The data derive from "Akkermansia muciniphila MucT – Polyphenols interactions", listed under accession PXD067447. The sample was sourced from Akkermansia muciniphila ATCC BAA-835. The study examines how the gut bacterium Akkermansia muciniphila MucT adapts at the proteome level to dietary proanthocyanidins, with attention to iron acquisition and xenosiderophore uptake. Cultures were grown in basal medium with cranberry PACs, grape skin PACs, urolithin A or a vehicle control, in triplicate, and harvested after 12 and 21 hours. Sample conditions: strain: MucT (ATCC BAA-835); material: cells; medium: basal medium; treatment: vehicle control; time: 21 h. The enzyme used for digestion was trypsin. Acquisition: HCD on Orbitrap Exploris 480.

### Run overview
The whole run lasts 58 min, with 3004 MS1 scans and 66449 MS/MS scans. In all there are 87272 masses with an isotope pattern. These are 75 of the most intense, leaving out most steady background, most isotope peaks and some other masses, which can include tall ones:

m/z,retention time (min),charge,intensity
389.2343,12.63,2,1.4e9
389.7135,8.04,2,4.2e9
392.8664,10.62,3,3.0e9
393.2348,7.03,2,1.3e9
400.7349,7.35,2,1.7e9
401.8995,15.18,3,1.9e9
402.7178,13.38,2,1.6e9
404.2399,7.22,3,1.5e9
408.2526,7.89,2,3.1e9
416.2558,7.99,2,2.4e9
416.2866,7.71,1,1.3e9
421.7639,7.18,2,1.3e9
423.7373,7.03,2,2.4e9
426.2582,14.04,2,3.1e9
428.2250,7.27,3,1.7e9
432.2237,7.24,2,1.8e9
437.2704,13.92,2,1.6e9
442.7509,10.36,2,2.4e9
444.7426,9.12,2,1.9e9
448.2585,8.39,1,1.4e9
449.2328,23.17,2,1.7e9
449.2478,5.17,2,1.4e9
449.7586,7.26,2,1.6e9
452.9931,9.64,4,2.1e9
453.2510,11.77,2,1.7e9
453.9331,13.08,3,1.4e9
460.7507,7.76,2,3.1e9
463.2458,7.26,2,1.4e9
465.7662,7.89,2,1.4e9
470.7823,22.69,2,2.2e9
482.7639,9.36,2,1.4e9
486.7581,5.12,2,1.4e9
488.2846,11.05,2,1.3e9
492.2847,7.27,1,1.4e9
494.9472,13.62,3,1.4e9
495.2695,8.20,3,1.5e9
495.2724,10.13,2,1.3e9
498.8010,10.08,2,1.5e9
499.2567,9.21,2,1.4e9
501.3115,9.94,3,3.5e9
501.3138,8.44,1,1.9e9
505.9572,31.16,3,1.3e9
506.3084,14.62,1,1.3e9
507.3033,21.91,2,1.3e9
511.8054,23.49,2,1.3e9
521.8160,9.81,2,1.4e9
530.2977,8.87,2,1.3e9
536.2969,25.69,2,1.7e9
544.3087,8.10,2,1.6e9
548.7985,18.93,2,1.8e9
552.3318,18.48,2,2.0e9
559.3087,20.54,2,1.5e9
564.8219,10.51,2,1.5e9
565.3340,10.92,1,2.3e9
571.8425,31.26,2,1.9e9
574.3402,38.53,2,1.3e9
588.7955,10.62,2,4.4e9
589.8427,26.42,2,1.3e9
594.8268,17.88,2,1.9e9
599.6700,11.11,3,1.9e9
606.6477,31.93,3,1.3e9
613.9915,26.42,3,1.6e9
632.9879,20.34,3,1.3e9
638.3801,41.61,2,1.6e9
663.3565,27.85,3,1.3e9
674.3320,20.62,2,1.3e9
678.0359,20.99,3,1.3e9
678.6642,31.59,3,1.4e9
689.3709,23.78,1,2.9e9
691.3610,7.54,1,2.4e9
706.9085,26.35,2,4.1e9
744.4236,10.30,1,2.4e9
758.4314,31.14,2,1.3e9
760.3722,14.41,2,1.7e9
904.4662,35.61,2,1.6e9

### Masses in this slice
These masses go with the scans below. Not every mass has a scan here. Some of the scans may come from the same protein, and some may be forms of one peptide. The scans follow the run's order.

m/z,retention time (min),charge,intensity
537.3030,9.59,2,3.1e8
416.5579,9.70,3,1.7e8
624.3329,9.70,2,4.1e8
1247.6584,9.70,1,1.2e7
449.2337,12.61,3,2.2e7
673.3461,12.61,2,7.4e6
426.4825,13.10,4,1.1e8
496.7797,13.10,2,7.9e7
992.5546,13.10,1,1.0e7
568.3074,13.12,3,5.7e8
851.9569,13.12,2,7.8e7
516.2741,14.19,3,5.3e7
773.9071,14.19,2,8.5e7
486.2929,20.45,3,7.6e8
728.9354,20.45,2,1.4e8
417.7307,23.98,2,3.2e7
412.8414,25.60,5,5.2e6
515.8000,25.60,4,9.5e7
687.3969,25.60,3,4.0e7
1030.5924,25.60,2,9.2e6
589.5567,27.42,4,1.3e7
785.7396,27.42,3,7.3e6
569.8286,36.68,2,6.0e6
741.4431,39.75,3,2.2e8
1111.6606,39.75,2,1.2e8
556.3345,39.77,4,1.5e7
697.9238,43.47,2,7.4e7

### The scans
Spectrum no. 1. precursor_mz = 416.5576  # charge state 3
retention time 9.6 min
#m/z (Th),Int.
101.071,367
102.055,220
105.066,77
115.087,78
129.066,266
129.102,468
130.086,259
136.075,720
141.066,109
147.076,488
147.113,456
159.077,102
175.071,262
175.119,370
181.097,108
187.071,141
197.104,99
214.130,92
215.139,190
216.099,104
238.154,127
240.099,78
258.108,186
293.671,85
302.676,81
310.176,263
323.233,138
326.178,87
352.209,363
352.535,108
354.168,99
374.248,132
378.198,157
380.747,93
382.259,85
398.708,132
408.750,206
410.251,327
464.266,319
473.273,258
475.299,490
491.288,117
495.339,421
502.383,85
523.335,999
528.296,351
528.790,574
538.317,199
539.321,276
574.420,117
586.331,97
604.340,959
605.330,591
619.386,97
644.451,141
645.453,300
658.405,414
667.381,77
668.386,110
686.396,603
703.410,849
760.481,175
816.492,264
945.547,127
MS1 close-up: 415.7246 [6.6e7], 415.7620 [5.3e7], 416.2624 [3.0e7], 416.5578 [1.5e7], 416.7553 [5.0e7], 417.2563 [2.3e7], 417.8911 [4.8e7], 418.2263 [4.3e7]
Best hit: SSQEIVETAKR
Certainty: near certain
Also possible: none close
Source protein: Small ribosomal subunit protein uS10 (rpsJ, B2UMU1)
Peak identities: 604.34 is y5, 703.41 is y6, 528.79 is y9-NH3^2, 475.30 is y4, 147.08 is a2, 175.12 is y1, 101.07 is Q immonium, 352.21 is y6^2, 528.30 is y9-H2O^2, 464.27 is y8-H2O^2, 816.49 is y7, 175.07 is b2, 473.27 is y8^2, 102.06 is E immonium, 408.75 is y7^2, 258.11 is internal QE, 374.25 is y3, 238.15 is y4^2, 216.10 is internal SQ, 586.33 is y5-H2O, 293.67 is y5-H2O^2, 302.68 is y5^2, 240.10 is internal QE-H2O

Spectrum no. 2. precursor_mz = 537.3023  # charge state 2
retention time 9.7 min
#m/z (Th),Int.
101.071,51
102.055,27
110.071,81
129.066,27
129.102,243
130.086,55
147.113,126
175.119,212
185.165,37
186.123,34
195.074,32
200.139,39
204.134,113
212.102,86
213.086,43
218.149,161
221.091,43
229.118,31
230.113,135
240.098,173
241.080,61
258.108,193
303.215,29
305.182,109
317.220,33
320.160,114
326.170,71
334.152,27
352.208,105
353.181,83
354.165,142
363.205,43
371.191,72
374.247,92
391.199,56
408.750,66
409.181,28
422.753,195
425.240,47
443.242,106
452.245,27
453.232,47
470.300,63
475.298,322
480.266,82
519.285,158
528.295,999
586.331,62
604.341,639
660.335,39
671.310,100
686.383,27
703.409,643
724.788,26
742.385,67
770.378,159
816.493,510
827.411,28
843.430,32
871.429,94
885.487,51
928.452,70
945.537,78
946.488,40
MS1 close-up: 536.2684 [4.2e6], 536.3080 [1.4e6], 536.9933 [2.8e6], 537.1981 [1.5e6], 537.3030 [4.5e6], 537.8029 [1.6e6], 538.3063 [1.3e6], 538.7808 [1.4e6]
Against scan 1, the neutral mass is about 174.06 Da lighter. The peaks in common include that scan's y1, y3, y4, y5, y6, y6^2, y7 and y7^2.
Best hit: QEIVETAKR
Certainty: near certain
Also possible: none close
Source protein: Small ribosomal subunit protein uS10 (rpsJ, B2UMU1)
Peak identities: 528.30 is precursor-H2O^2, 703.41 is y6, 604.34 is y5, 816.49 is y7, 475.30 is y4, 175.12 is y1, 258.11 is b2, 240.10 is b2-H2O, 354.17 is b3-NH3, 230.11 is a2, 352.21 is y6^2, 374.25 is y3, 353.18 is b3-H2O, 945.54 is y8, 371.19 is b3, 408.75 is y7^2, 586.33 is y5-H2O, 241.08 is b2-NH3, 101.07 is a1, 453.23 is b4-NH3, 200.14 is internal AK, 229.12 is internal VE, 303.22 is y2, 686.38 is y6-NH3, 102.06 is E immonium

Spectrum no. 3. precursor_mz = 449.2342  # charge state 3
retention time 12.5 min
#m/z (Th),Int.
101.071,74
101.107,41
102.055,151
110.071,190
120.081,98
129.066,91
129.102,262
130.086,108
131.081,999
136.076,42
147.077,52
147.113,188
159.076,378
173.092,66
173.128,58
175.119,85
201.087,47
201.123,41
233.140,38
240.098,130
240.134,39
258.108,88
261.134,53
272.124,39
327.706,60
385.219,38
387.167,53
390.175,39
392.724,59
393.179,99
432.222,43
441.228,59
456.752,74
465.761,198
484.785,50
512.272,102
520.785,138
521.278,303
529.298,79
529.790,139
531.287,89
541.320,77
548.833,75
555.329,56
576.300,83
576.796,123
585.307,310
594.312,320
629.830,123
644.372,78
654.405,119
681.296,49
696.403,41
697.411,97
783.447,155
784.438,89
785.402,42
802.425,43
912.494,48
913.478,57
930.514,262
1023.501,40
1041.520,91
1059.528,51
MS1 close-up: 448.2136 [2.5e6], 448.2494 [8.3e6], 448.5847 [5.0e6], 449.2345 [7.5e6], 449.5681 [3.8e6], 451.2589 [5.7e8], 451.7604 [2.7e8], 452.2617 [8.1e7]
Best hit: SAEQFEIRTHK
Certainty: near certain
Also possible: none close
Source protein: Small ribosomal subunit protein uS10 (rpsJ, B2UMU1)
Peak identities: 131.08 is a2, 159.08 is b2, 594.31 is y9^2, 585.31 is y9-H2O^2, 521.28 is y8-NH3^2, 129.10 is y1-H2O, 930.51 is y7, 465.76 is y7^2, 110.07 is H immonium, 147.11 is y1, 783.45 is y6, 102.06 is E immonium, 529.79 is y8^2, 520.79 is y8-H2O^2, 240.10 is internal EQ-H2O, 629.83 is y10^2, 654.41 is y5, 130.09 is y1-NH3, 120.08 is F immonium, 258.11 is internal EQ, 541.32 is y4, 101.07 is Q immonium, 456.75 is y7-H2O^2, 173.09 is internal AE-CO, 327.71 is y5^2, 201.09 is internal AE, 101.11 is K immonium, 385.22 is y3

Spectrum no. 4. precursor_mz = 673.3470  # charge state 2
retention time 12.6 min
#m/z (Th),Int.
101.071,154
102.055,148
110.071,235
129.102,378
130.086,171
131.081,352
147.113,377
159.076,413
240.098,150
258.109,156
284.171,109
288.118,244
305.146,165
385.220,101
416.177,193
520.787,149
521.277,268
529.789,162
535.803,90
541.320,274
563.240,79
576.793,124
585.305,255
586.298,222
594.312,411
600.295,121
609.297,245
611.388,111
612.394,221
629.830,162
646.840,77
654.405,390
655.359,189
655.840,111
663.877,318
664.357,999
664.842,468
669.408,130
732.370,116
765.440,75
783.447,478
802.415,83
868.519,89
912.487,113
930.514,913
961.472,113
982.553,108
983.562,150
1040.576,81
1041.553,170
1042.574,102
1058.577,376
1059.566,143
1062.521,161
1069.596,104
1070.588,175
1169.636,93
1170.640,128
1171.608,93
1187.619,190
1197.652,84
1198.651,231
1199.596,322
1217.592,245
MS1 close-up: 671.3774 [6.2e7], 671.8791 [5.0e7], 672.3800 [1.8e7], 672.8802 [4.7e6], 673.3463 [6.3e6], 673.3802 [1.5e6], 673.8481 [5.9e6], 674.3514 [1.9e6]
Same neutral mass as scan 3, in a different charge state and at about the same time. Recurring here: scan 3's y3, y4, y5, y6, y7, y8^2, y9^2 and y10^2.
Best hit: SAEQFEIRTHK
Certainty: near certain
Also possible: none close
Source protein: Small ribosomal subunit protein uS10 (rpsJ, B2UMU1)
Peak identities: 930.51 is y7, 783.45 is y6, 159.08 is b2, 594.31 is y9^2, 654.41 is y5, 129.10 is y1-H2O, 147.11 is y1, 1058.58 is y8, 131.08 is a2, 541.32 is y4, 521.28 is y8-NH3^2, 585.31 is y9-H2O^2, 288.12 is b3, 110.07 is H immonium, 416.18 is b4, 1187.62 is y9, 130.09 is y1-NH3, 1041.55 is y8-NH3, 629.83 is y10^2, 529.79 is y8^2, 1062.52 is b9, 258.11 is internal EQ, 101.07 is Q immonium, 240.10 is internal EQ-H2O, 520.79 is y8-H2O^2, 102.06 is E immonium, 600.30 is b10^2, 961.47 is b8, 284.17 is y2, 385.22 is y3, 563.24 is b5, 765.44 is y6-H2O

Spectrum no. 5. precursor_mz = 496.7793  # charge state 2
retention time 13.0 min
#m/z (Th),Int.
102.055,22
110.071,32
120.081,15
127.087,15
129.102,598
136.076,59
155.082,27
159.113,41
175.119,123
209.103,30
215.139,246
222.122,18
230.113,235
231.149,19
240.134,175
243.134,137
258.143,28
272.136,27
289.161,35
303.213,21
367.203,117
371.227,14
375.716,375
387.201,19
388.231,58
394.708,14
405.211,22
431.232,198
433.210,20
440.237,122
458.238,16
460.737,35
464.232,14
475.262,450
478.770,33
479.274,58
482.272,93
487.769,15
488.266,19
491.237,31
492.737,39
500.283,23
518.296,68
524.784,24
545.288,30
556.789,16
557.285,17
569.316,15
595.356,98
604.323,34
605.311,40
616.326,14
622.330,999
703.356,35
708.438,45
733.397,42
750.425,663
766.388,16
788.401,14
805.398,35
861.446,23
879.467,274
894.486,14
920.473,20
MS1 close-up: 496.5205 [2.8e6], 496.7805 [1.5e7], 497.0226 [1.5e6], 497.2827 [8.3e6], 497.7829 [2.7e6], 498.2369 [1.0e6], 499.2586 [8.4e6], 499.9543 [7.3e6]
Best hit: IEKFSVNR
Certainty: near certain
Also possible: none close
Source protein: Small ribosomal subunit protein uS10 (rpsJ, B2UMU1)
Peak identities: 622.33 is y5, 750.43 is y6, 475.26 is y4, 375.72 is y6^2, 879.47 is y7, 215.14 is a2, 431.23 is y7-H2O^2, 240.13 is internal EK-H2O, 243.13 is b2, 175.12 is y1, 440.24 is y7^2, 367.20 is y6-NH3^2, 518.30 is b4, 388.23 is y3, 733.40 is y6-NH3, 289.16 is y2, 604.32 is y5-H2O, 258.14 is internal EK, 272.14 is y2-NH3, 500.28 is b4-H2O, 405.21 is internal EKF, 102.06 is E immonium, 488.27 is precursor-NH3^2, 387.20 is internal EKF-H2O, 458.24 is y4-NH3, 487.77 is precursor-H2O^2, 120.08 is F immonium, 371.23 is b3

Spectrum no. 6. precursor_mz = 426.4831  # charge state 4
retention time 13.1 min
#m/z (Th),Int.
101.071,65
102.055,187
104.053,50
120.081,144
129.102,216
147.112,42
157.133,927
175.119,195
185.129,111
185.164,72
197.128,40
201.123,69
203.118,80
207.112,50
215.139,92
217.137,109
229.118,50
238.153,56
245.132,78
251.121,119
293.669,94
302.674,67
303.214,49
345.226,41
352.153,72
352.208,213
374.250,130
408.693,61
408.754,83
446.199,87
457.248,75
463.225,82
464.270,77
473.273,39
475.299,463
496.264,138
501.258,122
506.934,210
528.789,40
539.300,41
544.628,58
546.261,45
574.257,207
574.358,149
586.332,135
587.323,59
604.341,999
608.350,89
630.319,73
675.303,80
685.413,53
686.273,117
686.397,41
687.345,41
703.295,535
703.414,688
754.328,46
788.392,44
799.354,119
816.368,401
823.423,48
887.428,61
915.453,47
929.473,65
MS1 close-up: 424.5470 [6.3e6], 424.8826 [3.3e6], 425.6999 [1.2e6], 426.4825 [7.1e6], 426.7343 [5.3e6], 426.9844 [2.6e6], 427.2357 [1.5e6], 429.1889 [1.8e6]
Against scan 1, the neutral mass is about 455.25 Da heavier. Recurring here: scan 1's y4, y4^2, y5, y5^2, y6, y6^2, y7^2 and y8^2. Shifted by that mass: scan 1's b2 to 630.32 (b6 here).
Best hit: AIDRSSQEIVETAKR
Certainty: near certain
Also possible: none close
Source protein: Small ribosomal subunit protein uS10 (rpsJ, B2UMU1)
Peak identities: 604.34 is y5, 157.13 is a2, 703.41 is y6, 475.30 is y4, 352.21 is y6^2, 506.93 is y13^3, 175.12 is y1, 102.06 is E immonium, 586.33 is y5-H2O, 374.25 is y3, 185.13 is b2, 293.67 is y5-H2O^2, 446.20 is internal DRSS, 408.75 is y7^2, 464.27 is y8-H2O^2, 630.32 is b6, 201.12 is internal ID-CO, 302.67 is y5^2, 101.07 is Q immonium, 887.43 is b8, 544.63 is y14^3, 238.15 is y4^2, 229.12 is internal ID, 303.21 is y2, 528.79 is y9-NH3^2, 473.27 is y8^2

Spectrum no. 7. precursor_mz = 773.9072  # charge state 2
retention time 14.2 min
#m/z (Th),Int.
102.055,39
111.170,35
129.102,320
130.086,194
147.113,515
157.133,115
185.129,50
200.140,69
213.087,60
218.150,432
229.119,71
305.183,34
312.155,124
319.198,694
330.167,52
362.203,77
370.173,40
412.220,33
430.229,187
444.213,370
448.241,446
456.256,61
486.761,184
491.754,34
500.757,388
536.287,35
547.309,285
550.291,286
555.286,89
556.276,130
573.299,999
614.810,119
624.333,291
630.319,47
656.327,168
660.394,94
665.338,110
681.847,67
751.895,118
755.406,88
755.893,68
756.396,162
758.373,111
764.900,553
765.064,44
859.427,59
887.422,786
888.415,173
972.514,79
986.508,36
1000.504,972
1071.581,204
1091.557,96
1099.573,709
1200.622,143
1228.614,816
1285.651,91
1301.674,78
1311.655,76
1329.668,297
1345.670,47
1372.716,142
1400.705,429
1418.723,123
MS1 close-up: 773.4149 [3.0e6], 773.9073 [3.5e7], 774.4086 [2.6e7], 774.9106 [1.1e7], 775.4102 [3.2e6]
Compared with scan 6, the neutral mass is about 156.10 Da lighter. The peaks in common include scan 6's b2, b6 and b8. Shifted by that mass: that scan's y2 to 147.11 (y1 here), y3 to 218.15 (y2 here), y4 to 319.20 (y3 here), y5 to 448.24 (y4 here), y6 to 547.31 (y5 here).
Best hit: AIDRSSQEIVETAK
Certainty: near certain
Also possible: none close
Source protein: Small ribosomal subunit protein uS10 (rpsJ, B2UMU1)
Peak identities: 1000.50 is b9, 1228.61 is b11, 887.42 is b8, 1099.57 is b10, 319.20 is y3, 764.90 is precursor-H2O^2, 147.11 is y1, 448.24 is y4, 218.15 is y2, 1400.71 is b13, 500.76 is b9^2, 444.21 is b8^2, 129.10 is y1-H2O, 1329.67 is b12, 624.33 is y11^2, 550.29 is b10^2, 547.31 is y5, 1071.58 is a10, 130.09 is y1-NH3, 430.23 is y4-H2O, 656.33 is b12-H2O^2, 1200.62 is a11, 312.16 is internal VET-H2O, 614.81 is b11^2, 157.13 is a2, 758.37 is b7, 665.34 is b12^2, 1091.56 is y10, 660.39 is y6, 972.51 is a9, 1301.67 is a12, 1311.66 is b12-H2O, 229.12 is internal ID, 200.14 is y2-H2O, 681.85 is y12^2, 456.26 is b4, 859.43 is a8, 330.17 is internal VET, 185.13 is b2, 1345.67 is y12-NH3, 630.32 is b6, 102.06 is E immonium, 986.51 is y9-H2O, 491.75 is b9-H2O^2

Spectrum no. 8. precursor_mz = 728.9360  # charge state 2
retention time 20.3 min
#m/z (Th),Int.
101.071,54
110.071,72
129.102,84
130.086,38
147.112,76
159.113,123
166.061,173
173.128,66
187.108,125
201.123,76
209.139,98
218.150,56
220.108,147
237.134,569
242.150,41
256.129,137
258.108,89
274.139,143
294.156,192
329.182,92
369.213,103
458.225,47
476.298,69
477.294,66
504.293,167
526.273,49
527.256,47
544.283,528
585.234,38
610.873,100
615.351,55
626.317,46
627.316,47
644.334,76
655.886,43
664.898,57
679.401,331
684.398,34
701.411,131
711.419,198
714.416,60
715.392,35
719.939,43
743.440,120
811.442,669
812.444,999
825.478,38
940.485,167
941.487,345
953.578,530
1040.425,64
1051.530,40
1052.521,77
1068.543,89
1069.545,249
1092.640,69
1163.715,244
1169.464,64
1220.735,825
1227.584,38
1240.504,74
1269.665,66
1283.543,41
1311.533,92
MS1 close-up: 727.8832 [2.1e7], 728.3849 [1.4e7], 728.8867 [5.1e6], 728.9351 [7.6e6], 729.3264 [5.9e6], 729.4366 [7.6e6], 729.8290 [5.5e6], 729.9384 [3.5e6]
Best hit: VHGPIPLPTRIEK
Certainty: near certain
Also possible: none close
Source protein: Small ribosomal subunit protein uS10 (rpsJ, B2UMU1)
Peak identities: 1220.74 is y11, 237.13 is b2, 953.58 is y8, 679.40 is y12^2, 1163.72 is y10, 294.16 is b3, 504.29 is b5, 743.44 is y6, 610.87 is y11^2, 209.14 is a2, 129.10 is y1-H2O, 147.11 is y1, 110.07 is H immonium, 476.30 is a5, 477.29 is y8^2, 655.89 is b12^2, 130.09 is y1-NH3
Probable second peptide in the scan: SVSLQEPAVPQSGR (2+, m/z 727.88): 187.11 is b2, 274.14 is b3, 544.28 is y5, 811.44 is y8, 940.49 is y9, 1068.54 is y10

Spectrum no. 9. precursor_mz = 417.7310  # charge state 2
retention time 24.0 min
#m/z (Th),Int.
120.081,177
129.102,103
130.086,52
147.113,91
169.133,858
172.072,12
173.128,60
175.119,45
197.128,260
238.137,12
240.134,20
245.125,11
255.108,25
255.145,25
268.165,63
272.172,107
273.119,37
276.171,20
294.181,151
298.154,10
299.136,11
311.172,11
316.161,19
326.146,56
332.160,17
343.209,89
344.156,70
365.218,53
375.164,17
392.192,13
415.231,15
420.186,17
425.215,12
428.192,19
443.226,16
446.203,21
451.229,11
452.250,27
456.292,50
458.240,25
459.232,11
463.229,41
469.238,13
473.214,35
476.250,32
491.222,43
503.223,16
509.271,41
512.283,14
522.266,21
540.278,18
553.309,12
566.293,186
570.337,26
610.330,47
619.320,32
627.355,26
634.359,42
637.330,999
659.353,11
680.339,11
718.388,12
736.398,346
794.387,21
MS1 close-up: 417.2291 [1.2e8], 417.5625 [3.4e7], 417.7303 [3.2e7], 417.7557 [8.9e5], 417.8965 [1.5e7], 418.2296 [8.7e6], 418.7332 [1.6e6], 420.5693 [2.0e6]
Best hit: none found
Part of the spectrum fits: KYPSFGNLAPR (3+, m/z 417.23): 175.12 is y1, 272.17 is y2, 343.21 is y3, 456.29 is y4, 476.25 is b4, 570.34 is y5, 627.36 is y6, 680.34 is b6, 794.39 is b7

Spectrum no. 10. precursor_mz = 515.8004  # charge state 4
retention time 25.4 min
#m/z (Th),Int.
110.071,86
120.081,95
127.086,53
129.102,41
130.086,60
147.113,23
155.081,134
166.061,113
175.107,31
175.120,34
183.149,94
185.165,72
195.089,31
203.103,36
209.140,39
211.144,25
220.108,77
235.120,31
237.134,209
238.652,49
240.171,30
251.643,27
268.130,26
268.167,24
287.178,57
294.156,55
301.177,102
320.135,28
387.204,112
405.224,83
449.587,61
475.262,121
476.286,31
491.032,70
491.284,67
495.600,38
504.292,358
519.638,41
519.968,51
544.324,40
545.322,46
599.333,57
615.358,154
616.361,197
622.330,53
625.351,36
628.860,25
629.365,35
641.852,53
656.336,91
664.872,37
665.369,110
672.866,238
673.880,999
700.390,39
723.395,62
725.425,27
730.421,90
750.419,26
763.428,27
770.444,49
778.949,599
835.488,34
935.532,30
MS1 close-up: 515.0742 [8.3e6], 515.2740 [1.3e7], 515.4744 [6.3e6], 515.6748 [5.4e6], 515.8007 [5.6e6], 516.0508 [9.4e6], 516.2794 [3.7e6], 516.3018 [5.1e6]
Against scan 8, the neutral mass is about 603.32 Da heavier. Recurring here: that scan's b2, b3 and b5. Shifted by that mass, divided by the ion's charge: that scan's y1 to 750.42 (y6 here), y8^2 to 778.95 (y13^2 here).
Best hit: VHGPIPLPTRIEKFSVNR
Certainty: near certain
Also possible: none close
Source protein: Small ribosomal subunit protein uS10 (rpsJ, B2UMU1)
Peak identities: 673.88 is y11^2, 778.95 is y13^2, 504.29 is b5, 237.13 is b2, 155.08 is internal GP, 475.26 is y4, 665.37 is y11-NH3^2, 301.18 is b6^2, 120.08 is F immonium, 183.15 is internal PI-CO, 730.42 is y12^2, 110.07 is H immonium, 405.22 is internal HGPI, 491.03 is y17^4, 491.28 is y17^4 isotope, 449.59 is y11^3, 294.16 is b3, 127.09 is internal GP-CO, 622.33 is y5, 519.97 is y13^3 isotope, 519.64 is y13^3, 209.14 is a2, 664.87 is y11-H2O^2, 625.35 is y10^2, 629.37 is b17^3, 175.12 is y1, 835.49 is y14^2, 195.09 is internal HG, 725.43 is internal PTRIEK, 750.42 is y6, 211.14 is internal PI, 268.17 is internal GPI

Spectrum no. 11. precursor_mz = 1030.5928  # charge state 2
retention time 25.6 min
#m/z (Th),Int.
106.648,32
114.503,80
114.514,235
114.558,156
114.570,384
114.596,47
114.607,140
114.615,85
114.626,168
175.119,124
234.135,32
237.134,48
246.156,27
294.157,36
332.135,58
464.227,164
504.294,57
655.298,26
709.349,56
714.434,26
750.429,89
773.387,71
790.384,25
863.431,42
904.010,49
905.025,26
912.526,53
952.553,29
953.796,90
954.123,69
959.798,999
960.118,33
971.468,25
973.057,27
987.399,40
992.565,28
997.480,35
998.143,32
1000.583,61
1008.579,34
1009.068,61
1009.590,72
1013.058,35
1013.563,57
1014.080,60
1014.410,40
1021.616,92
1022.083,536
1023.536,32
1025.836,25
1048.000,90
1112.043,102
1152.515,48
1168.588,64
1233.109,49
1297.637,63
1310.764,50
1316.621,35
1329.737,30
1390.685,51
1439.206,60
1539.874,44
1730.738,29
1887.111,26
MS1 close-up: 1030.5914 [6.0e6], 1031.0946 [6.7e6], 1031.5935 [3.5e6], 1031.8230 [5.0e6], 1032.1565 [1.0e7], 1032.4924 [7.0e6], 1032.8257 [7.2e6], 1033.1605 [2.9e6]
Same neutral mass as scan 10, at another charge and at about the same time. Recurring here: scan 10's b2, b3, b5, y1 and y6.
Best hit: VHGPIPLPTRIEKFSVNR
Certainty: very likely
Also possible: none close
Source protein: Small ribosomal subunit protein uS10 (rpsJ, B2UMU1)
Peak identities: 1022.08 is precursor-NH3^2, 175.12 is y1, 750.43 is y6, 504.29 is b5, 912.53 is b9, 1310.76 is b12, 904.01 is y16-NH3^2, 237.13 is b2, 1539.87 is y13-NH3, 294.16 is b3, 1329.74 is y11-NH3, 992.57 is y8, 714.43 is b7

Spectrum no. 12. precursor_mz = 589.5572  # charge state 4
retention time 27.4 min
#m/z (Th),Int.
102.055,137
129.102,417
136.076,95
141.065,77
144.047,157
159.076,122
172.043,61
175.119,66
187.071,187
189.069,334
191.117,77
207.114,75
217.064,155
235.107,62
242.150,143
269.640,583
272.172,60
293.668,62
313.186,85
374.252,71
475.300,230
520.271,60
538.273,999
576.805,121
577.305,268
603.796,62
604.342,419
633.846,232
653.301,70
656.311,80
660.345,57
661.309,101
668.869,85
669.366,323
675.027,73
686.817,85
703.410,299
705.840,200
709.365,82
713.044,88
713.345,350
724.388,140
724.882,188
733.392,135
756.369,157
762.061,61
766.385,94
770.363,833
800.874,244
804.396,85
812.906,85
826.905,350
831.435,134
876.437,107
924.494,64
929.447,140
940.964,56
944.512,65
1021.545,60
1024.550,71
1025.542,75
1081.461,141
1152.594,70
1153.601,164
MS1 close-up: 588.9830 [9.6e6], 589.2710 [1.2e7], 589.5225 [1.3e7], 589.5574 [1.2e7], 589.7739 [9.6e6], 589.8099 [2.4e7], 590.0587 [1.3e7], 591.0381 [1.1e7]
Relative to scan 6, the neutral mass is about 652.30 Da heavier. Recurring here: that scan's y1, y3, y4, y5 and y6. Shifted by that mass, divided by the ion's charge: scan 6's y14^3 to 762.06 (y19^3 here).
Best hit: AFDYRAIDRSSQEIVETAKR
Certainty: near certain
Also possible: none close
Source protein: Small ribosomal subunit protein uS10 (rpsJ, B2UMU1)
Peak identities: 770.36 is b13^2, 604.34 is y5, 826.91 is b14^2, 703.41 is y6, 475.30 is y4, 705.84 is b12^2, 102.06 is E immonium, 876.44 is b15^2, 136.08 is Y immonium, 713.04 is y18^3, 191.12 is a2, 374.25 is y3, 653.30 is b5, 175.12 is y1, 293.67 is y5-H2O^2, 762.06 is y19^3, 940.96 is b16^2

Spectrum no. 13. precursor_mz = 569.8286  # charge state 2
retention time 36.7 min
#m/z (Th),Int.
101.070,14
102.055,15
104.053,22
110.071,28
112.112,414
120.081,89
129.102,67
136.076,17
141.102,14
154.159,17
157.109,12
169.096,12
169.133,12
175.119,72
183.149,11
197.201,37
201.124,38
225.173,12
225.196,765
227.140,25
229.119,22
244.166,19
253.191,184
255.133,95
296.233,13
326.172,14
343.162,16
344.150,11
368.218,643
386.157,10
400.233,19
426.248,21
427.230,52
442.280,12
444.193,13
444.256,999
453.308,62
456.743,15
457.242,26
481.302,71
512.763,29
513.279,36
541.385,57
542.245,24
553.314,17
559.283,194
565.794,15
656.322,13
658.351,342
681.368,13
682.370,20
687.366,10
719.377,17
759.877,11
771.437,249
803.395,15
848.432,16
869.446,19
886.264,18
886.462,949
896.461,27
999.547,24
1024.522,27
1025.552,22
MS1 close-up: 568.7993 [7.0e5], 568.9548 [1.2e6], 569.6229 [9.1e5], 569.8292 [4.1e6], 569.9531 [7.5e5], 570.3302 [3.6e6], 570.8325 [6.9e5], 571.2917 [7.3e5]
Best hit: (+26.02)-LLDIVDPTAR
Certainty: very likely
Also possible: none close
Source protein: Small ribosomal subunit protein uS10 (rpsJ, B2UMU1)
Peak identities: 444.26 is y4, 886.46 is y8, 225.20 is a2, 368.22 is b3, 112.11 is a1, 658.35 is y6, 771.44 is y7, 559.28 is y5, 253.19 is b2, 175.12 is y1, 481.30 is b4, 453.31 is a4, 427.23 is y4-NH3, 201.12 is internal LD-CO, 999.55 is y9, 229.12 is internal LD, 426.25 is y4-H2O, 157.11 is y1-H2O

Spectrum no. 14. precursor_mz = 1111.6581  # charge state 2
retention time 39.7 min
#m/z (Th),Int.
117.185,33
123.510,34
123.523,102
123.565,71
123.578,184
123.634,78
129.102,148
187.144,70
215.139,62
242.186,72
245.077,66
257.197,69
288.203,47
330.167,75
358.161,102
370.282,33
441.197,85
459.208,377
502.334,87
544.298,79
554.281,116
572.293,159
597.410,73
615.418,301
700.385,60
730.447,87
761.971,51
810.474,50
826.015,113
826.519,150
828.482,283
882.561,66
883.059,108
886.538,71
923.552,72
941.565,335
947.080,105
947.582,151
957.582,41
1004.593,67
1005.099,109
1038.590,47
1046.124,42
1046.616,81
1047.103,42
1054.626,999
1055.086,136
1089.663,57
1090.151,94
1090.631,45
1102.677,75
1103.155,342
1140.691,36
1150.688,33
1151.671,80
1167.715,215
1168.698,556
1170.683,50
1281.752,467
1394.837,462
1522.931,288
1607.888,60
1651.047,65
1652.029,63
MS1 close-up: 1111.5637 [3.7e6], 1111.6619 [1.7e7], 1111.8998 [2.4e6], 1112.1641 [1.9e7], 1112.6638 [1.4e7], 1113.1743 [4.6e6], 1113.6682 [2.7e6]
Best hit: TIDELKKLNLPAGVDITIRI
Certainty: near certain
Also possible: none close
Source protein: Small ribosomal subunit protein uS10 (rpsJ, B2UMU1)
Peak identities: 1054.63 is y10, 1168.70 is b10, 1281.75 is y12, 1394.84 is y13, 459.21 is b4, 1103.16 is precursor-NH3^2, 941.57 is b8, 615.42 is y5, 1522.93 is y14, 828.48 is b7, 1167.72 is y11, 572.29 is b5, 947.58 is y17^2 isotope, 826.52 is y15^2 isotope, 554.28 is b5-H2O, 826.02 is y15^2, 1005.10 is y18^2 isotope, 883.06 is y16^2 isotope, 947.08 is y17^2, 358.16 is internal IDE, 502.33 is y4, 730.45 is y6, 441.20 is b4-H2O, 1151.67 is b10-NH3, 544.30 is a5, 330.17 is b3, 597.41 is y5-H2O, 242.19 is internal LK, 923.55 is b8-H2O, 886.54 is y8, 187.14 is a2, 257.20 is internal KK, 1004.59 is y18^2, 882.56 is y16^2, 245.08 is internal DE, 215.14 is b2, 700.39 is b6, 1607.89 is b15, 761.97 is y14^2, 810.47 is b7-H2O, 1038.59 is b9-NH3, 288.20 is y2, 1046.12 is b19^2, 957.58 is y9, 1150.69 is b10-H2O, 370.28 is internal LKK

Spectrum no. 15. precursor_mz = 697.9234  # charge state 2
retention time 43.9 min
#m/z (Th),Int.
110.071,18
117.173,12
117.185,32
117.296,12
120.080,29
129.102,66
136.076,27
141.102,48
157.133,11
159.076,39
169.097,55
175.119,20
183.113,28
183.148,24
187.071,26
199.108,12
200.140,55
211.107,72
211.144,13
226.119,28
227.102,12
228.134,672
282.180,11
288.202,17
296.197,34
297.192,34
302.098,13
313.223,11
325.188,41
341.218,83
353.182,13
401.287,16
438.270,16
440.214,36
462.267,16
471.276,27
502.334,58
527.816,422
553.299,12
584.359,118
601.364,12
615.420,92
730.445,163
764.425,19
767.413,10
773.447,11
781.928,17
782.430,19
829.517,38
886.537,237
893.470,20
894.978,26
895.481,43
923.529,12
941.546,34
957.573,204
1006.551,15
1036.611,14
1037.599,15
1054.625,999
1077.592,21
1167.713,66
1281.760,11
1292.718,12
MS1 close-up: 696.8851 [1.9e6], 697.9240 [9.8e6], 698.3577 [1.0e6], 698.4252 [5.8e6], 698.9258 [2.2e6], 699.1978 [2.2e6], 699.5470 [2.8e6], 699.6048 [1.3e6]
Compared with scan 14, the neutral mass is about 827.47 Da lighter. Shared peaks include scan 14's y4, y5, y6, y8, y9, y10, y11 and y12.
Best hit: LNLPAGVDITIRI
Certainty: near certain
Also possible: none close
Source protein: Small ribosomal subunit protein uS10 (rpsJ, B2UMU1)
Peak identities: 1054.63 is y10, 228.13 is b2, 527.82 is y10^2, 886.54 is y8, 957.57 is y9, 730.45 is y6, 584.36 is y11^2, 615.42 is y5, 341.22 is b3, 211.11 is b2-NH3, 1167.71 is y11, 502.33 is y4, 200.14 is a2, 169.10 is internal PA, 141.10 is internal PA-CO, 325.19 is internal NLP, 829.52 is y7, 440.21 is internal PAGVD, 226.12 is internal PAG, 183.15 is internal LP-CO, 288.20 is y2, 438.27 is b4, 401.29 is y3, 1037.60 is y10-NH3, 1036.61 is y10-H2O, 211.14 is internal LP, 553.30 is internal PAGVDI, 313.22 is a3, 282.18 is internal LPA, 1281.76 is y12

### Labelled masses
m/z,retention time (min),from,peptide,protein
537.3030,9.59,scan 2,QEIVETAKR,rpsJ
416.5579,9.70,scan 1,SSQEIVETAKR,rpsJ
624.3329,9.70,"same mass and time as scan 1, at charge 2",SSQEIVETAKR,rpsJ
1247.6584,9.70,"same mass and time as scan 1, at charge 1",SSQEIVETAKR,rpsJ
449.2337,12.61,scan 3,SAEQFEIRTHK,rpsJ
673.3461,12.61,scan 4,SAEQFEIRTHK,rpsJ
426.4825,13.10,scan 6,AIDRSSQEIVETAKR,rpsJ
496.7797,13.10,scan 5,IEKFSVNR,rpsJ
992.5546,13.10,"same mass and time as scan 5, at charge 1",IEKFSVNR,rpsJ
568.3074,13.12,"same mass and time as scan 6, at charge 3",AIDRSSQEIVETAKR,rpsJ
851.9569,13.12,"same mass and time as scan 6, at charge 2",AIDRSSQEIVETAKR,rpsJ
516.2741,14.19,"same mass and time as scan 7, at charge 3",AIDRSSQEIVETAK,rpsJ
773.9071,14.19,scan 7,AIDRSSQEIVETAK,rpsJ
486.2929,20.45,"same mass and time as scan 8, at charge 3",VHGPIPLPTRIEK,rpsJ
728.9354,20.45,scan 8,VHGPIPLPTRIEK,rpsJ
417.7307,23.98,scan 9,unlabelled,-
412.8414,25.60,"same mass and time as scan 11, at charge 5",VHGPIPLPTRIEKFSVNR,rpsJ
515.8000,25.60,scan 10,VHGPIPLPTRIEKFSVNR,rpsJ
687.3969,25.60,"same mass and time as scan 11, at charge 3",VHGPIPLPTRIEKFSVNR,rpsJ
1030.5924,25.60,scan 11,VHGPIPLPTRIEKFSVNR,rpsJ
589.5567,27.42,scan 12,AFDYRAIDRSSQEIVETAKR,rpsJ
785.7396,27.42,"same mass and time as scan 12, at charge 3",AFDYRAIDRSSQEIVETAKR,rpsJ
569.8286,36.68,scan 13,(+26.02)-LLDIVDPTAR,rpsJ
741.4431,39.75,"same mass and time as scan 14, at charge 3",TIDELKKLNLPAGVDITIRI,rpsJ
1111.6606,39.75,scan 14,TIDELKKLNLPAGVDITIRI,rpsJ
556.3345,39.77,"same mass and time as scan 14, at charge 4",TIDELKKLNLPAGVDITIRI,rpsJ
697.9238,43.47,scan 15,LNLPAGVDITIRI,rpsJ

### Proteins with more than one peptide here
- Scans 1, 2, 3, 4, 5, 6, 7, 8, 10, 11, 12, 13, 14 and 15: 12 peptides of Small ribosomal subunit protein uS10 (rpsJ, B2UMU1). These scans cover residues 12-31, 36-53, 61-71 and 73-102 of its 102 residues.